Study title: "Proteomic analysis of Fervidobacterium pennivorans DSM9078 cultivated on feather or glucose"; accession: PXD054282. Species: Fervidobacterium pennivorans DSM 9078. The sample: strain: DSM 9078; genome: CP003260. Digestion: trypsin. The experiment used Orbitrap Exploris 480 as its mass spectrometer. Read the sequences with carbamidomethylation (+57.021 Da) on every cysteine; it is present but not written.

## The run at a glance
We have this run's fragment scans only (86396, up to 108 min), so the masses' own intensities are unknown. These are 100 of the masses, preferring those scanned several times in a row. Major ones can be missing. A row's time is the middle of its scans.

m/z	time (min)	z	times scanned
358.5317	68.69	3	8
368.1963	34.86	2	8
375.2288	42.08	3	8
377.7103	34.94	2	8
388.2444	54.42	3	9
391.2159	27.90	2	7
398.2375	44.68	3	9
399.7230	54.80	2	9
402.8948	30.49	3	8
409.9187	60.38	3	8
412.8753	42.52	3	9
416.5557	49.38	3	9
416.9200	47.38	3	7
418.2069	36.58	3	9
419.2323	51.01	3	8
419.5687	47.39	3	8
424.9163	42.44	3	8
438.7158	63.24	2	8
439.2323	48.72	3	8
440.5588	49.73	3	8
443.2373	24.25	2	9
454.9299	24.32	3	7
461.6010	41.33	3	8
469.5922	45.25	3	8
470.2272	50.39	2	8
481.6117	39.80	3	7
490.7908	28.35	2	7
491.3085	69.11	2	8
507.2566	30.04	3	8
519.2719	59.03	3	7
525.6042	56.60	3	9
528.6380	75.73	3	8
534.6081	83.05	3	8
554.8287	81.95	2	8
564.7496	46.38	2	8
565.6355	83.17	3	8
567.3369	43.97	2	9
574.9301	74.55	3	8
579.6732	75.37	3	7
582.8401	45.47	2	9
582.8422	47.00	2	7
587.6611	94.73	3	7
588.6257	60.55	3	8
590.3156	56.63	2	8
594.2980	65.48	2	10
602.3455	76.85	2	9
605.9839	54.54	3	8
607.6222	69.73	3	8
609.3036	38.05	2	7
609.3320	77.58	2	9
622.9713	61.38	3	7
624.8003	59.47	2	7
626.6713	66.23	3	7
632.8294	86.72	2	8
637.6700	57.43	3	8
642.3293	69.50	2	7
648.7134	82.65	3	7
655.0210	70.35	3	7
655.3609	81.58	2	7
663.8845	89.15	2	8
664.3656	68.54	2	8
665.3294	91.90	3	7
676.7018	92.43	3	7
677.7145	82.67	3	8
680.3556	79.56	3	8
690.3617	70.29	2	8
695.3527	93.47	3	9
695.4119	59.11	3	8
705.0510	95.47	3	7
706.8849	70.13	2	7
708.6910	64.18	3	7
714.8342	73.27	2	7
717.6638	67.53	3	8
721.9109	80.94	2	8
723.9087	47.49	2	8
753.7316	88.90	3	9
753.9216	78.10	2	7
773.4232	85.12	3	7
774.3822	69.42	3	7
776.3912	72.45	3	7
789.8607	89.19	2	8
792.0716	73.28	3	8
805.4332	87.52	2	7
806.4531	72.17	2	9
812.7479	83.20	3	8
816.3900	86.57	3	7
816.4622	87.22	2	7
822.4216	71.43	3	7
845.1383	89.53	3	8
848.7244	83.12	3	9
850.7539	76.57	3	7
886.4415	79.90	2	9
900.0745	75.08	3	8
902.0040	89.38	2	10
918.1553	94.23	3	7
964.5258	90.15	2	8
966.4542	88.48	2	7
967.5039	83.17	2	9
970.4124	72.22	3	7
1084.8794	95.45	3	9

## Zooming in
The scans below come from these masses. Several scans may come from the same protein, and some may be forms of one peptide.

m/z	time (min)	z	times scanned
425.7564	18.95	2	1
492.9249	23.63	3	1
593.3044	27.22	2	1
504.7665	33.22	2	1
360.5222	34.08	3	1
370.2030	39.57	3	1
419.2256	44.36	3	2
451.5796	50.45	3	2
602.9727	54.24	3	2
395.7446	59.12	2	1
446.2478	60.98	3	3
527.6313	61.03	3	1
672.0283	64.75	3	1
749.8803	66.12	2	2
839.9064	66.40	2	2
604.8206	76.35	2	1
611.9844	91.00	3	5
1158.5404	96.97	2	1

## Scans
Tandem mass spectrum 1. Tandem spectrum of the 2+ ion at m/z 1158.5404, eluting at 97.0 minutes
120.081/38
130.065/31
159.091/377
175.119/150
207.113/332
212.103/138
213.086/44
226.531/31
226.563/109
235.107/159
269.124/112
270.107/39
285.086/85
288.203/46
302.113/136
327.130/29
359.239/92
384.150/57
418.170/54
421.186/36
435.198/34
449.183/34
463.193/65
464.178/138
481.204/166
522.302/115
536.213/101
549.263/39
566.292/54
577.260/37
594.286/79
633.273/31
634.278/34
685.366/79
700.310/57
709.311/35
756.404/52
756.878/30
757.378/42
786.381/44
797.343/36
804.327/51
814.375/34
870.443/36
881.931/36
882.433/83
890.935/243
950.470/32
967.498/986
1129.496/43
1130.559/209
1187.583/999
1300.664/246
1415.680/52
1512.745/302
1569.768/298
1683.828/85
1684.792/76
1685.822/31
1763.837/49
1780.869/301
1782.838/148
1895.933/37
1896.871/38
Possible peptides:
1) SFWDPNGPDIGYPNAYYALR (confidence 0.99)
Ions assigned:
y1: 175.119
y2: 288.203
y3: 359.239
y4: 522.302
y5: 685.366
y6: 756.404
y7: 870.443
y8: 967.498
y9: 1130.559
y10: 1187.583
y11: 1300.664
y13: 1512.745
y13 2+: 756.878
y14: 1569.768
y16: 1780.869
y16 2+: 890.935
b2: 235.107
b3: 421.186
b4: 536.213
b7: 804.327
b10: 1129.496
y8-NH3: 950.470
y16-NH3: 1763.837
y16-H2O 2+: 881.931
a2: 207.113
int PN: 212.103
int DP: 213.086
int PNG: 269.124
int GPD: 270.107
int WD: 302.113
int DPN: 327.130
int DPNG: 384.150
int FWD: 449.183
int PNGPD: 481.204
int PNGPDI: 594.286
Imm-F: 120.081
Imm-W: 159.091
y13 2+ 13C: 757.378

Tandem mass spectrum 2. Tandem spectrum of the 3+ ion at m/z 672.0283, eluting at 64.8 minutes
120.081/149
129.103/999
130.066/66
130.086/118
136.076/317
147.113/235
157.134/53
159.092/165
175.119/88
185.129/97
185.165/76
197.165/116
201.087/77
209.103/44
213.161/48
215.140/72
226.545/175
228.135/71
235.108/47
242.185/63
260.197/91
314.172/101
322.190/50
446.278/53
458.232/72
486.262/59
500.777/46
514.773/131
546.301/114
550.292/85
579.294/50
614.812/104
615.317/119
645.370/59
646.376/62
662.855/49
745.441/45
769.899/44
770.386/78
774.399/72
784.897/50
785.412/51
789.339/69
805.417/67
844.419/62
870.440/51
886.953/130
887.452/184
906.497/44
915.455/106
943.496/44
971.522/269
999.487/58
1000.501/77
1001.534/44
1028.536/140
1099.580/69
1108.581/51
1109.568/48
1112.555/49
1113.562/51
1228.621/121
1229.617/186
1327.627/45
Possible peptides:
1) KIYALDTTHPEAVEWLK (confidence 0.99)
Ions assigned:
y1: 147.113
y2: 260.197
y3: 446.278
y8: 971.522
y8 2+: 486.262
y9: 1108.581
y13 2+: 769.899
y14 2+: 805.417
y15 2+: 886.953
y16 2+: 943.496
b2: 242.185
b8: 906.497
b14 2+: 784.897
y1-H2O: 129.103
y1-NH3: 130.086
Imm-Y: 136.076
Imm-W: 159.092
y15 2+ 13C: 887.452

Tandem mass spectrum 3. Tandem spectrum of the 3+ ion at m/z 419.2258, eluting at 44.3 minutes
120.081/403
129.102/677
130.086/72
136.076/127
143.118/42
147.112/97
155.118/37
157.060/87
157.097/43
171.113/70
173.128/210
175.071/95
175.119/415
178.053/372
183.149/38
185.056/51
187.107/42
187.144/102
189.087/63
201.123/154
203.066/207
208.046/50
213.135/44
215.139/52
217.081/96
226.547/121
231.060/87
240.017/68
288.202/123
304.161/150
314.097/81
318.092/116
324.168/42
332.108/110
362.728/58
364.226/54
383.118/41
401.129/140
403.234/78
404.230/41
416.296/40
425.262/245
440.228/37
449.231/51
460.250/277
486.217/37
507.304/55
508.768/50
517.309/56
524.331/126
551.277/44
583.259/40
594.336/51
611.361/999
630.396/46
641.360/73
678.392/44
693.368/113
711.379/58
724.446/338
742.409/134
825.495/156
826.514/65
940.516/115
Possible peptides:
1) LSDDTISVHLR (confidence 0.99)
Ions assigned:
y1: 175.119
y2: 288.202
y3: 425.262
y3 2+: 213.135
y4: 524.331
y5: 611.361
y6: 724.446
y6 2+: 362.728
y7: 825.495
y8: 940.516
b2: 201.123
y4-NH3: 507.304
y5-NH3: 594.336
a2: 173.128
int DDT-H2O: 314.097
int SDD: 318.092
int SVH: 324.168
int DDT: 332.108

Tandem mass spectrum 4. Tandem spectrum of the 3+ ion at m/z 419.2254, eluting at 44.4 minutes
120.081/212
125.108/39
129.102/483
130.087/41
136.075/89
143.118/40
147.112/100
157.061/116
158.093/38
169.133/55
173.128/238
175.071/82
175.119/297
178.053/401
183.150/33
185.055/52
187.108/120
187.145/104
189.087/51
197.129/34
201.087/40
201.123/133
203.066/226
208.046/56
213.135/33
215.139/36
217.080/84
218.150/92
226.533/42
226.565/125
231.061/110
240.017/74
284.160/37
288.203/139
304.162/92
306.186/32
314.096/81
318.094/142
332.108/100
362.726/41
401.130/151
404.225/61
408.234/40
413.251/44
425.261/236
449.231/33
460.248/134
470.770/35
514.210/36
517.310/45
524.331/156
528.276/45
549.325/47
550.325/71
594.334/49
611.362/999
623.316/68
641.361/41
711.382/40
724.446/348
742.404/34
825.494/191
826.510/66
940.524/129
The same precursor as scan 3 and at about the same time. Recurring here: that scan's y3, y3 2+, y4, y5, y6, y6 2+, y7 and y8.
Possible peptides:
1) LSDDTISVHLR (confidence 0.99)
Ions assigned:
y1: 175.119
y2: 288.203
y3: 425.261
y3 2+: 213.135
y4: 524.331
y5: 611.362
y5 2+: 306.186
y6: 724.446
y6 2+: 362.726
y7: 825.494
y7 2+: 413.251
y8: 940.524
y8 2+: 470.770
y9 2+: 528.276
b2: 201.123
y1-NH3: 158.093
y3-NH3: 408.234
y5-NH3: 594.334
b5-H2O: 514.210
a2: 173.128
int SD-CO: 175.071
int SD-H2O: 185.055
int SV: 187.108
int TI-CO: 187.145
int DT-CO: 189.087
int TI-H2O: 197.129
int SD: 203.066
int TI: 215.139
int DT: 217.080
int DD: 231.061
int DDT-H2O: 314.096
int SDD: 318.094
int DDT: 332.108

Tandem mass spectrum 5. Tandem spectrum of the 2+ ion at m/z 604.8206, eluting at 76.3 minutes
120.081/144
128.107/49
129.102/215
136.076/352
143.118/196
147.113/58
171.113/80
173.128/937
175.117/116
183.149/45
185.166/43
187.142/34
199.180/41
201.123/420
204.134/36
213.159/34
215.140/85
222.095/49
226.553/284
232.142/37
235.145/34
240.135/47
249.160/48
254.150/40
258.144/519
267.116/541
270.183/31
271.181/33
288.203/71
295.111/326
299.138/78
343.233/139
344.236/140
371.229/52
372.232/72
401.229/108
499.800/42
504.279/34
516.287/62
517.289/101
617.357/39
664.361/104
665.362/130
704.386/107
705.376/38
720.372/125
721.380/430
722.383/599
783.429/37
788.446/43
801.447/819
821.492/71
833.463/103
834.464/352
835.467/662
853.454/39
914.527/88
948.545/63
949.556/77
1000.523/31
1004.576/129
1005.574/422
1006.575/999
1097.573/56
Possible peptides:
1) MYIPSLSEIR (confidence 0.99)
Ions assigned:
y1: 175.117
y2: 288.203
y4: 504.279
y5: 617.357
y6: 704.386
y7: 801.447
y7 2+: 401.229
y8: 914.527
b2: 295.111
b6: 705.376
y2-NH3: 271.181
y7-H2O: 783.429
a2: 267.116
Imm-Y: 136.076

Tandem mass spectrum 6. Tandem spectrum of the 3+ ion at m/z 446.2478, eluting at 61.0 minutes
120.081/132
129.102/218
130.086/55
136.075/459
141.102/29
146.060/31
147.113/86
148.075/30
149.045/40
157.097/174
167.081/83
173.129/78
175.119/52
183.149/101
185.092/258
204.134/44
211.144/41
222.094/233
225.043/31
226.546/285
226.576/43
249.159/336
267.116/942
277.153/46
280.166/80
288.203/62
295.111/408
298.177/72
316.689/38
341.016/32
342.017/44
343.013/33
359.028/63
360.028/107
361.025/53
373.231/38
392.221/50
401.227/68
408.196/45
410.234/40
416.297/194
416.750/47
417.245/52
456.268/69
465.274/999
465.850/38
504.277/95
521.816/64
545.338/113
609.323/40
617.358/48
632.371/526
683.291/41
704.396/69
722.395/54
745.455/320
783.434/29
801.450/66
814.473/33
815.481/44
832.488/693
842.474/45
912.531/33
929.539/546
Compared with scan 5, this peptide measures about 128.09 Da heavier. Shared peaks include scan 5's b2. Moved by the same mass: that scan's y2 to 416.297 (y3 here), y4 to 632.371 (y5 here), y5 to 745.455 (y6 here), y6 to 832.488 (y7 here), y7 to 929.539 (y8 here).
Possible peptides:
1) MYIPSLSEIRK (confidence 0.99)
Ions assigned:
y1: 147.113
y3: 416.297
y4: 545.338
y5: 632.371
y5 2+: 316.689
y6: 745.455
y6 2+: 373.231
y7: 832.488
y7 2+: 416.750
y8: 929.539
y8 2+: 465.274
y9 2+: 521.816
b2: 295.111
b3: 408.196
y1-H2O: 129.102
y1-NH3: 130.086
y7-H2O: 814.473
y8-H2O 2+: 456.268
a2: 267.116
int PS-CO: 157.097
int PS-H2O: 167.081
int IP-CO: 183.149
int PS: 185.092
int IP: 211.144
int YI-CO: 249.159
int YI: 277.153
int IPS-H2O: 280.166
int IPS: 298.177
Imm-Y: 136.075

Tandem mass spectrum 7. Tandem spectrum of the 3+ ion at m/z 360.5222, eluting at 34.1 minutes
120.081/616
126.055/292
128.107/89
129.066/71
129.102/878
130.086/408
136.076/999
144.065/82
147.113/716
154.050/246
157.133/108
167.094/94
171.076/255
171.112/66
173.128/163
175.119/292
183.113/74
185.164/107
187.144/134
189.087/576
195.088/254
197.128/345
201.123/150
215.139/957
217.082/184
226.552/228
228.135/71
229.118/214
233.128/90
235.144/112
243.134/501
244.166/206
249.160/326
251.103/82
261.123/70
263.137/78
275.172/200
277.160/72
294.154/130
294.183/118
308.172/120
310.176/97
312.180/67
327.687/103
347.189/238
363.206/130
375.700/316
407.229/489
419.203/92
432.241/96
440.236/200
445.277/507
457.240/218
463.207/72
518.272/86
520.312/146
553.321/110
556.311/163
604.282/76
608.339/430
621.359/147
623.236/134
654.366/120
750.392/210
Possible peptides:
1) SEIGHVYFK (confidence 0.99)
Ions assigned:
y1: 147.113
y2: 294.183
y3: 457.240
y4: 556.311
y5 2+: 347.189
y6: 750.392
y6 2+: 375.700
y7 2+: 432.241
b2: 217.082
y1-H2O: 129.102
y1-NH3: 130.086
a2: 189.087
int GHV: 294.154
int IGH: 308.172
Imm-F: 120.081
Imm-Y: 136.076

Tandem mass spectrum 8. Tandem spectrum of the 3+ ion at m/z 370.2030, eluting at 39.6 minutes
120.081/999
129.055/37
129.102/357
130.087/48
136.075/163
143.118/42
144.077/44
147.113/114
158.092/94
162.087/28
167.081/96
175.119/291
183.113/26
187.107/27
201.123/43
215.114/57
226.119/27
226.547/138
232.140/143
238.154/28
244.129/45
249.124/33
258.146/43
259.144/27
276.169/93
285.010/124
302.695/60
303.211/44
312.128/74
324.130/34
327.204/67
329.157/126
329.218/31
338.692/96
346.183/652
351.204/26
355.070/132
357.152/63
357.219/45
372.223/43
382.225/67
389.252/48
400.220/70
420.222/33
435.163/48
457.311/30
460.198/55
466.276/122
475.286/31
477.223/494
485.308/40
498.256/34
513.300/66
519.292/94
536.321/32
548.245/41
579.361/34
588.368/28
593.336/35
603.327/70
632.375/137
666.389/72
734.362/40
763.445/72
Possible peptides:
1) FKVSGLMNGR (confidence 0.98)
Ions assigned:
y1: 175.119
y2: 232.140
y3: 346.183
y4: 477.223
y7: 734.362
b2: 276.169
b5: 519.292
b6: 632.375
y1-NH3: 158.092
y2-NH3: 215.114
y3-NH3: 329.157
y4-NH3: 460.198
b2-NH3: 259.144
int VS: 187.107
int VSG-H2O: 226.119
int VSG: 244.129
int SGL: 258.146
int KVSG: 372.223
Imm-F: 120.081

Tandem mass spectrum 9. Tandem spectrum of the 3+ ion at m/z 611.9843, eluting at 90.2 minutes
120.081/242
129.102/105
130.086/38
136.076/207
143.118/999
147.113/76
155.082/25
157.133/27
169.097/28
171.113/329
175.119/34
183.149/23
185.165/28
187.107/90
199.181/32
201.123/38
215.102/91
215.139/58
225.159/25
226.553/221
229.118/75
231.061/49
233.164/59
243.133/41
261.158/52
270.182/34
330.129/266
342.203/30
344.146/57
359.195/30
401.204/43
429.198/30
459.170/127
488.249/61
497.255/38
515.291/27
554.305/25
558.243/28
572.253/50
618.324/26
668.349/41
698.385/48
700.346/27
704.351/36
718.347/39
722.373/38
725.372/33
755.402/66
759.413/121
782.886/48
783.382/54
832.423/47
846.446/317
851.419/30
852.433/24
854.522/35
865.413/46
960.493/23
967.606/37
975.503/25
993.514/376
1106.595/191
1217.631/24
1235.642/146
Possible peptides:
1) GIVDDVELFSFPRPDK (confidence 0.99)
Ions assigned:
y1: 147.113
y3: 359.195
y4: 515.291
y6: 759.413
y7: 846.446
y8: 993.514
y9: 1106.595
y10: 1235.642
y10 2+: 618.324
y12 2+: 725.372
y13 2+: 782.886
y14 2+: 832.423
b2: 171.113
b3: 270.182
y1-H2O: 129.102
y1-NH3: 130.086
y8-H2O: 975.503
y10-H2O: 1217.631
a2: 143.118
int VD-CO: 187.107
int VE-CO: 201.123
int VD: 215.102
int EL-CO: 215.139
int VE: 229.118
int DD: 231.061
int LF-CO: 233.164
int EL: 243.133
int LF: 261.158
int VDD: 330.129
int VEL: 342.203
int DVE: 344.146
int VDDV: 429.198
int DDVE: 459.170
Imm-F: 120.081
y13 2+ 13C: 783.382
Probable second peptide in the scan: IGLGRPIFLLGPLPTDR, 3+, precursor 612.37. Ions: y1 175.119, y4 488.249, y6 698.385, y7 755.402, b8 854.522, b9 967.606

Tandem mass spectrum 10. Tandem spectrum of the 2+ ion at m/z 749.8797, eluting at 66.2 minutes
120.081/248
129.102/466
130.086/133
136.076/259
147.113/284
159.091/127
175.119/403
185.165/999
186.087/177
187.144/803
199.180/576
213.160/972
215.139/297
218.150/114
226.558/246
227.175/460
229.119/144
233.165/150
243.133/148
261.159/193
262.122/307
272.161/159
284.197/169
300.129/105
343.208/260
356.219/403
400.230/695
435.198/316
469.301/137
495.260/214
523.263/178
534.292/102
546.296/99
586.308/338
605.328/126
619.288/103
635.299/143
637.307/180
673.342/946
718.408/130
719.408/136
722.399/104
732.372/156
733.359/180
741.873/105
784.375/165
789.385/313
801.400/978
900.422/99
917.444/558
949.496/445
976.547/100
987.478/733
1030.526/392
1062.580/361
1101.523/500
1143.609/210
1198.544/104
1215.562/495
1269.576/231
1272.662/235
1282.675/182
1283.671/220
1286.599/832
Possible peptides:
1) VLANNWQSWGPAR (confidence 0.99)
Ions assigned:
y1: 175.119
y3: 343.208
y4: 400.230
y5: 586.308
y6: 673.342
y7: 801.400
y8: 987.478
y9: 1101.523
y10: 1215.562
y11: 1286.599
b2: 213.160
b3: 284.197
y7-NH3: 784.375
y10-NH3: 1198.544
y11-NH3: 1269.576
b5-NH3: 495.260
a2: 185.165
int AN: 186.087
int ANN: 300.129
Imm-W: 159.091

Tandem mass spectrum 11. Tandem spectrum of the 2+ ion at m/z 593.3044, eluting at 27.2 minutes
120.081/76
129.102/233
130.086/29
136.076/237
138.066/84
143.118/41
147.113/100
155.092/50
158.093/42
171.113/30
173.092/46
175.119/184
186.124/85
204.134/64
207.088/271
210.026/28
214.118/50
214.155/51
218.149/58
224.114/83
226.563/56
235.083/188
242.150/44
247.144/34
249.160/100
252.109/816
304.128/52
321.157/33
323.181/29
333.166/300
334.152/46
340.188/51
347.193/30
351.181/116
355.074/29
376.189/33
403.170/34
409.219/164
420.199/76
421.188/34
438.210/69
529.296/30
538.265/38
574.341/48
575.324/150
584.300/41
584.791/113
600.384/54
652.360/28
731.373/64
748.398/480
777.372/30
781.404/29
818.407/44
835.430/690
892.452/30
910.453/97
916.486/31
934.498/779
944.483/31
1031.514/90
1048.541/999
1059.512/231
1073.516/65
Possible peptides:
1) HNVSPIEAYR (confidence 0.99)
Ions assigned:
y1: 175.119
y3: 409.219
y4: 538.265
y6: 748.398
y7: 835.430
y8: 934.498
y9: 1048.541
b2: 252.109
b3: 351.181
b4: 438.210
y1-NH3: 158.093
y2-NH3: 321.157
y6-NH3: 731.373
y7-NH3: 818.407
y8-H2O: 916.486
y9-NH3: 1031.514
b2-NH3: 235.083
b3-H2O: 333.166
b3-NH3: 334.152
b4-H2O: 420.199
a2: 224.114
a3: 323.181
precursor-H2O 2+: 584.300
precursor-NH3 2+: 584.791
int NV-CO: 186.124
int NV: 214.118
int PIE: 340.188
Imm-Y: 136.076

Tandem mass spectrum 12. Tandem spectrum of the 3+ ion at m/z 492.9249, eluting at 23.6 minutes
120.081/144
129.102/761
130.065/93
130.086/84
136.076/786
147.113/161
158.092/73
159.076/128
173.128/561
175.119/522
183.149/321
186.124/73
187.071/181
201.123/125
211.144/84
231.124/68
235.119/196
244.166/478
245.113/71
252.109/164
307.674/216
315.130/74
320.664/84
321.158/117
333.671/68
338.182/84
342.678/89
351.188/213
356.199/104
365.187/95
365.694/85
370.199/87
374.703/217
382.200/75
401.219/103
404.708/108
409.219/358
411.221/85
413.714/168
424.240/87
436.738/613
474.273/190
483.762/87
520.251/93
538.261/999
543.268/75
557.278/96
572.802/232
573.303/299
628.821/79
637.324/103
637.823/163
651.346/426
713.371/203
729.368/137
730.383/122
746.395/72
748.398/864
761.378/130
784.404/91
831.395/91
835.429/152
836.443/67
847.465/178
Compared with scan 11, the neutral mass is about 291.16 Da heavier. Shared peaks include scan 11's y1, y3, y4, y6 and y7. Moved by the same mass: that scan's b2 to 543.268 (b4 here), b4 to 729.368 (b6 here).
Possible peptides:
1) YKHNVSPIEAYR (confidence 0.98)
Ions assigned:
y1: 175.119
y2: 338.182
y3: 409.219
y4: 538.261
y5: 651.346
y6: 748.398
y6 2+: 374.703
y7: 835.429
b4: 543.268
b6: 729.368
b6 2+: 365.187
b7 2+: 413.714
y1-NH3: 158.092
y2-NH3: 321.158
y4-H2O: 520.251
y6-H2O: 730.383
y6-H2O 2+: 365.694
b7-H2O 2+: 404.708
int PI-CO: 183.149
int PI: 211.144
int HN: 252.109
int PIEA: 411.221
Imm-Y: 136.076

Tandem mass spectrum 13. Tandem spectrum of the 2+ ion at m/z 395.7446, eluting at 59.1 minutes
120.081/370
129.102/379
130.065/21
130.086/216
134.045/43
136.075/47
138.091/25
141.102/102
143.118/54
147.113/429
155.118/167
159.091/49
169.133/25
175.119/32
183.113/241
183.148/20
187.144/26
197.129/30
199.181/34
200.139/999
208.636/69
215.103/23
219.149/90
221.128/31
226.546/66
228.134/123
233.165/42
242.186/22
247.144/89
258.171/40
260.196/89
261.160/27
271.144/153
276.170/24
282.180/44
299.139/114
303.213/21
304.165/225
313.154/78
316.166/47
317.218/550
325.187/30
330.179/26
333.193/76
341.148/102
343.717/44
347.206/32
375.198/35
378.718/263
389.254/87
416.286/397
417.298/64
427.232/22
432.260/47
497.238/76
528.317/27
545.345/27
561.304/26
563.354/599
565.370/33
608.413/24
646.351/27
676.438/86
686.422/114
Possible peptides:
1) NLFVGLK (confidence 0.99)
Ions assigned:
y1: 147.113
y2: 260.196
y3: 317.218
y4: 416.286
y5: 563.354
y5 2+: 282.180
y6: 676.438
b2: 228.134
b3: 375.198
y1-H2O: 129.102
y1-NH3: 130.086
y2-H2O: 242.186
a2: 200.139
a3: 347.206
int FV-CO: 219.149
int LF-CO: 233.165
int FV: 247.144
int LF: 261.160
int FVG: 304.165
Imm-F: 120.081

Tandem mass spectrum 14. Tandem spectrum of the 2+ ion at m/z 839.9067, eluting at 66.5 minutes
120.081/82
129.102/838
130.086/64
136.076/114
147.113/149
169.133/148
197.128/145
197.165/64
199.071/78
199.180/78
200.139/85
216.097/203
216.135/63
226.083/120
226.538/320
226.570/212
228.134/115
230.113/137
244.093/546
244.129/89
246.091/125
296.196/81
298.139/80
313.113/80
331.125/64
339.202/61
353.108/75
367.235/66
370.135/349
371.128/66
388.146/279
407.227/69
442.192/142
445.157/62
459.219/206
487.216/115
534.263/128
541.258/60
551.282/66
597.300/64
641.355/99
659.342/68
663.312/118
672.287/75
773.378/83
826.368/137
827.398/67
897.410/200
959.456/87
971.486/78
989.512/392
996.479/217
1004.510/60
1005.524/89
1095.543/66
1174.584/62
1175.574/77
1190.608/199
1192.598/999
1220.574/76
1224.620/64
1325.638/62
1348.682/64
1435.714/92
Possible peptides:
1) NESGVPVVAYENWSK (confidence 0.99)
Ions assigned:
y1: 147.113
y4: 534.263
y5: 663.312
y6: 826.368
y7: 897.410
y8: 996.479
y9: 1095.543
y10: 1192.598
y12: 1348.682
y13: 1435.714
b2: 244.093
b3: 331.125
b4: 388.146
b5: 487.216
y1-H2O: 129.102
y1-NH3: 130.086
y2-H2O: 216.135
y10-H2O: 1174.584
y10-NH3: 1175.574
b2-H2O: 226.083
b3-H2O: 313.113
b4-H2O: 370.135
a2: 216.097
a5: 459.219
int VP-CO: 169.133
int VP: 197.128
int SGV: 244.129
int VPV: 296.196
int PVVA: 367.235
int PVVAYE: 659.342
Imm-Y: 136.076

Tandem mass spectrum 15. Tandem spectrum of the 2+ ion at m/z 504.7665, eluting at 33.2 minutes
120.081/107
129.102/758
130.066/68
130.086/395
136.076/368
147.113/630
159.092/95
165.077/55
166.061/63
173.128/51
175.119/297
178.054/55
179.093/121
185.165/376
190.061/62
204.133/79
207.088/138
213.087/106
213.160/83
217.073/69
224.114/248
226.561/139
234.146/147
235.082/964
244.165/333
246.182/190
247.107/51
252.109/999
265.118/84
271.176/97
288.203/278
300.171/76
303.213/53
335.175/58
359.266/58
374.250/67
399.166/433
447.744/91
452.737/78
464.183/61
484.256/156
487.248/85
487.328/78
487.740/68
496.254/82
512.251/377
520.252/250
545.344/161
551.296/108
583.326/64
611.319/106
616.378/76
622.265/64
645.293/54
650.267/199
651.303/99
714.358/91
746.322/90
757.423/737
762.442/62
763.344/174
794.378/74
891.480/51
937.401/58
Possible peptides:
1) NHPDWLVK (confidence 0.99)
Ions assigned:
y1: 147.113
y2: 246.182
y3: 359.266
y4: 545.344
y6: 757.423
y7 2+: 447.744
b2: 252.109
b5: 650.267
y1-H2O: 129.102
y1-NH3: 130.086
b2-NH3: 235.082
b6-NH3: 746.322
a2: 224.114
precursor-NH3 2+: 496.254
int LV-CO: 185.165
int PD: 213.087
int LV: 213.160
int WL: 300.171
int PDW: 399.166
int PDWL: 512.251
int PDWLV: 611.319
Imm-W: 159.092

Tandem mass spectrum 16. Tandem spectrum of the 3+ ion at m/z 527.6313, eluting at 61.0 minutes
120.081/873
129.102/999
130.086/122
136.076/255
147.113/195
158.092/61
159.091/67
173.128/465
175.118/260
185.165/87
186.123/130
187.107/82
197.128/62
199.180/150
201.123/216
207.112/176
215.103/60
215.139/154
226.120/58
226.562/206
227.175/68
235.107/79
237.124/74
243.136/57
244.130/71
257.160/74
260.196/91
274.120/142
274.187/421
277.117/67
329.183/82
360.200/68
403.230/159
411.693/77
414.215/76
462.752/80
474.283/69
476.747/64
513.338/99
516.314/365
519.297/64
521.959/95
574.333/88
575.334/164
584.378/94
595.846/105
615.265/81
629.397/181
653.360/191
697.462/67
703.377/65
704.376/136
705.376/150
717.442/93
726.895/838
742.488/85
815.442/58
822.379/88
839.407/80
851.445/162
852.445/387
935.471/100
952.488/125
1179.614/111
Possible peptides:
1) KFDRYELILEVR (confidence 0.99)
Ions assigned:
y1: 175.118
y2: 274.187
y3: 403.230
y4: 516.314
y5: 629.397
y6: 742.488
y9 2+: 595.846
y10 2+: 653.360
y11 2+: 726.895
b6: 839.407
b7: 952.488
b7 2+: 476.747
y1-NH3: 158.092
y2-NH3: 257.160
b6-NH3: 822.379
b6-NH3 2+: 411.693
precursor-NH3 3+: 521.959
int LI-CO: 199.180
int EL-CO: 215.139
int LI: 227.175
int EL: 243.136
Imm-F: 120.081
Imm-Y: 136.076

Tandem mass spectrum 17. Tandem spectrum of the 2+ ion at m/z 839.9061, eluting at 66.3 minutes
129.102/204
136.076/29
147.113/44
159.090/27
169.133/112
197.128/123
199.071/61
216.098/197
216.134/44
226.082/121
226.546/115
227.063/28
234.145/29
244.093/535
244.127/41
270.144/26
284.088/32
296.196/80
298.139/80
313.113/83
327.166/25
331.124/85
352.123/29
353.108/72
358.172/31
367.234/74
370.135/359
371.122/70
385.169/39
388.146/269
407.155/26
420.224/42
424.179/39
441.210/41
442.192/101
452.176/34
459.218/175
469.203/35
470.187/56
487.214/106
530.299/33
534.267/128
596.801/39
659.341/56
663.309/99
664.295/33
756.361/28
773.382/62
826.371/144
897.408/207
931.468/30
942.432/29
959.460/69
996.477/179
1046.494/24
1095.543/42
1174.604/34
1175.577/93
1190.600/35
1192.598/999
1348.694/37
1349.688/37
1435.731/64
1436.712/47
Same precursor as scan 14 and at about the same time. Recurring here: that scan's y5, y6, y7, y8, y9, y10, y12 and y13.
Possible peptides:
1) NESGVPVVAYENWSK (confidence 0.99)
Ions assigned:
y1: 147.113
y2: 234.145
y3: 420.224
y4: 534.267
y5: 663.309
y6: 826.371
y7: 897.408
y8: 996.477
y9: 1095.543
y10: 1192.598
y10 2+: 596.801
y12: 1348.694
y13: 1435.731
b2: 244.093
b3: 331.124
b4: 388.146
b5: 487.214
y1-H2O: 129.102
y2-H2O: 216.134
y10-NH3: 1175.577
b2-H2O: 226.082
b2-NH3: 227.063
b3-H2O: 313.113
b4-H2O: 370.135
b4-NH3: 371.122
b5-H2O: 469.203
b5-NH3: 470.187
a2: 216.098
a5: 459.218
int VP-CO: 169.133
int VP: 197.128
int SGV: 244.127
int VPV: 296.196
int PVVA: 367.234
int YEN: 407.155
int PVVAY: 530.299
int PVVAYE: 659.341
Imm-Y: 136.076
Imm-W: 159.090
y12 13C: 1349.688

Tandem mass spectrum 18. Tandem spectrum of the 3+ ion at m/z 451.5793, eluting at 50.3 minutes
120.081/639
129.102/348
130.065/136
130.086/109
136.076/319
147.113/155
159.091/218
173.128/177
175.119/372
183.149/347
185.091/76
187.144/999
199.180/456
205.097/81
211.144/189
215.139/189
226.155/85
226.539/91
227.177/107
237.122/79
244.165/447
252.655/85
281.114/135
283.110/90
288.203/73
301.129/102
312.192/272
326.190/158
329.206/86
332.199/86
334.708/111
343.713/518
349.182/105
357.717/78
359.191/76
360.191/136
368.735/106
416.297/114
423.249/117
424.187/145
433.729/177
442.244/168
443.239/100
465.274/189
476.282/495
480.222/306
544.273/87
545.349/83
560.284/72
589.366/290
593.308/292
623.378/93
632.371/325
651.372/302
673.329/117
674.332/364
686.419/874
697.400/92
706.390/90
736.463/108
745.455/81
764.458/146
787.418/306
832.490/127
Compared with scan 6, the neutral mass is about 15.99 Da heavier. The peaks in common include scan 6's y1, y3, y5, y6, y7 and y8 2+. Moved by the same mass: that scan's b3 to 424.187.
Possible peptides:
1) M(ox)YIPSLSEIRK (confidence 0.90)
Ions assigned:
y1: 147.113
y3: 416.297
y5: 632.371
y6: 745.455
y7: 832.490
y8 2+: 465.274
b3: 424.187
y1-H2O: 129.102
y1-NH3: 130.086
b3-CH4SO: 360.191
b5-CH4SO: 544.273
a2: 283.110
Imm-Y: 136.076

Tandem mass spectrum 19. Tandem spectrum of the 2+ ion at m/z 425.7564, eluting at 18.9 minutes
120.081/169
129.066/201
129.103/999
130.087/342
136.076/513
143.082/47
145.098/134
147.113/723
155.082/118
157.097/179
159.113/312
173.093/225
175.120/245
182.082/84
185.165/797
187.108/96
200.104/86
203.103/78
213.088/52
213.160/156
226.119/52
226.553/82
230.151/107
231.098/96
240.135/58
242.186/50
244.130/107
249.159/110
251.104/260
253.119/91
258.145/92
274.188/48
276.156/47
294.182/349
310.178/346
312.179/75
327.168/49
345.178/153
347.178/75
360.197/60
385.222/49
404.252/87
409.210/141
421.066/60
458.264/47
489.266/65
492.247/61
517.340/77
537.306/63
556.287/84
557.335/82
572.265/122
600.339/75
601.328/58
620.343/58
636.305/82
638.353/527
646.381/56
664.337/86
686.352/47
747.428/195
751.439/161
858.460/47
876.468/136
Possible peptides:
1) VITKDFK (confidence 0.99)
Ions assigned:
y1: 147.113
y2: 294.182
y3: 409.210
y4: 537.306
y5: 638.353
y6: 751.439
b2: 213.160
b5: 557.335
y1-H2O: 129.103
y1-NH3: 130.087
y5-H2O: 620.343
a2: 185.165
int TKD-H2O: 327.168
int TKD: 345.178
int ITKD: 458.264
int TKDF: 492.247
Imm-F: 120.081
Probable second peptide in the scan: VGAATETELKEK, 3+, precursor 425.90. Ions: b2 157.097, y2 276.156, y3 404.252, y4 517.340, y5 646.381, y6 747.428, y7 876.468

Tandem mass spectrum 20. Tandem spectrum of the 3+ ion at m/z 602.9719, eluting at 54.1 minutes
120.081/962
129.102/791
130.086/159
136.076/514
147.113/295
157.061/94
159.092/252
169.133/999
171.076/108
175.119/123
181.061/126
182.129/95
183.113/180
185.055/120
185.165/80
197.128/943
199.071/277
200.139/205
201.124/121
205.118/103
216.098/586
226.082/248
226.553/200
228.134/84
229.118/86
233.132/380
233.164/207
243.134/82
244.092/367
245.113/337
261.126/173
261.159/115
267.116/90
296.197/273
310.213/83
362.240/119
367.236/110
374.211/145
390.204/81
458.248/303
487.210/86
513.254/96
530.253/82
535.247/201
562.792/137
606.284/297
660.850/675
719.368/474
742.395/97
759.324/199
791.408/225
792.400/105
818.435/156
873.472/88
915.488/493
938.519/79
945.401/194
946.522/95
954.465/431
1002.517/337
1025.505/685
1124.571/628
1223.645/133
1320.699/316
Relative to scan 14, the neutral mass is about 128.10 Da heavier. Shared peaks include that scan's b2, b5 and y1. Shifted by that mass: that scan's y5 to 791.408 (y6 here), y6 to 954.465 (y7 here), y7 to 1025.505 (y8 here), y8 to 1124.571 (y9 here), y9 to 1223.645 (y10 here).
Possible peptides:
1) NESGVPVVAYENWSKK (confidence 0.99)
Ions assigned:
y1: 147.113
y3: 362.240
y6: 791.408
y7: 954.465
y8: 1025.505
y8 2+: 513.254
y9: 1124.571
y9 2+: 562.792
y10: 1223.645
y11: 1320.699
y11 2+: 660.850
b2: 244.092
b5: 487.210
y1-H2O: 129.102
y1-NH3: 130.086
b2-H2O: 226.082
a2: 216.098
int VPV: 296.197
int PVVA: 367.236
Imm-Y: 136.076
Imm-W: 159.092
Probable second peptide in the scan: SGFPVLAGESSR, 2+, precursor 603.81. Ions: y1 175.119, y5 535.247, y6 606.284, y7 719.368, y8 818.435, y9 915.488

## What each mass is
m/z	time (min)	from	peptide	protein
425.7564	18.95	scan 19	VITKDFK	Alpha-galactosidase (H9UBR9)
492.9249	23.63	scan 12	YKHNVSPIEAYR	Alpha-galactosidase (H9UBR9)
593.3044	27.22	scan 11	HNVSPIEAYR	Alpha-galactosidase (H9UBR9)
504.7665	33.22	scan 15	NHPDWLVK	Alpha-galactosidase (H9UBR9)
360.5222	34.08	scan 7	SEIGHVYFK	Alpha-galactosidase (H9UBR9)
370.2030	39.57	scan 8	FKVSGLMNGR	Alpha-galactosidase (H9UBR9)
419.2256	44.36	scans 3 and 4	LSDDTISVHLR	Alpha-galactosidase (H9UBR9)
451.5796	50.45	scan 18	M(ox)YIPSLSEIRK	Alpha-galactosidase (H9UBR9)
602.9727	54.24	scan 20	NESGVPVVAYENWSKK	Alpha-galactosidase (H9UBR9)
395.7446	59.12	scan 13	NLFVGLK	Alpha-galactosidase (H9UBR9)
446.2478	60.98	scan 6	MYIPSLSEIRK	Alpha-galactosidase (H9UBR9)
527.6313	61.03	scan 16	KFDRYELILEVR	Alpha-galactosidase (H9UBR9)
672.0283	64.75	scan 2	KIYALDTTHPEAVEWLK	Alpha-galactosidase (H9UBR9)
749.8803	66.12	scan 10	VLANNWQSWGPAR	Alpha-galactosidase (H9UBR9)
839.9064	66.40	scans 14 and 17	NESGVPVVAYENWSK	Alpha-galactosidase (H9UBR9)
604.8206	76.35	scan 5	MYIPSLSEIR	Alpha-galactosidase (H9UBR9)
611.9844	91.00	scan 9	GIVDDVELFSFPRPDK	Alpha-galactosidase (H9UBR9)
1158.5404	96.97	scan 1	SFWDPNGPDIGYPNAYYALR	Alpha-galactosidase (H9UBR9)

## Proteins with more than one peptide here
- Scans 1, 2, 3, 4, 5, 6, 7, 8, 9, 10, 11, 12, 13, 14, 15, 16, 17, 18, 19 and 20: 17 peptides of Alpha-galactosidase (Ferpe_0846, H9UBR9). These scans cover residues 1-11, 17-28, 42-77, 121-140, 275-321, 343-354, 394-413 and 490-499 of its 554 residues.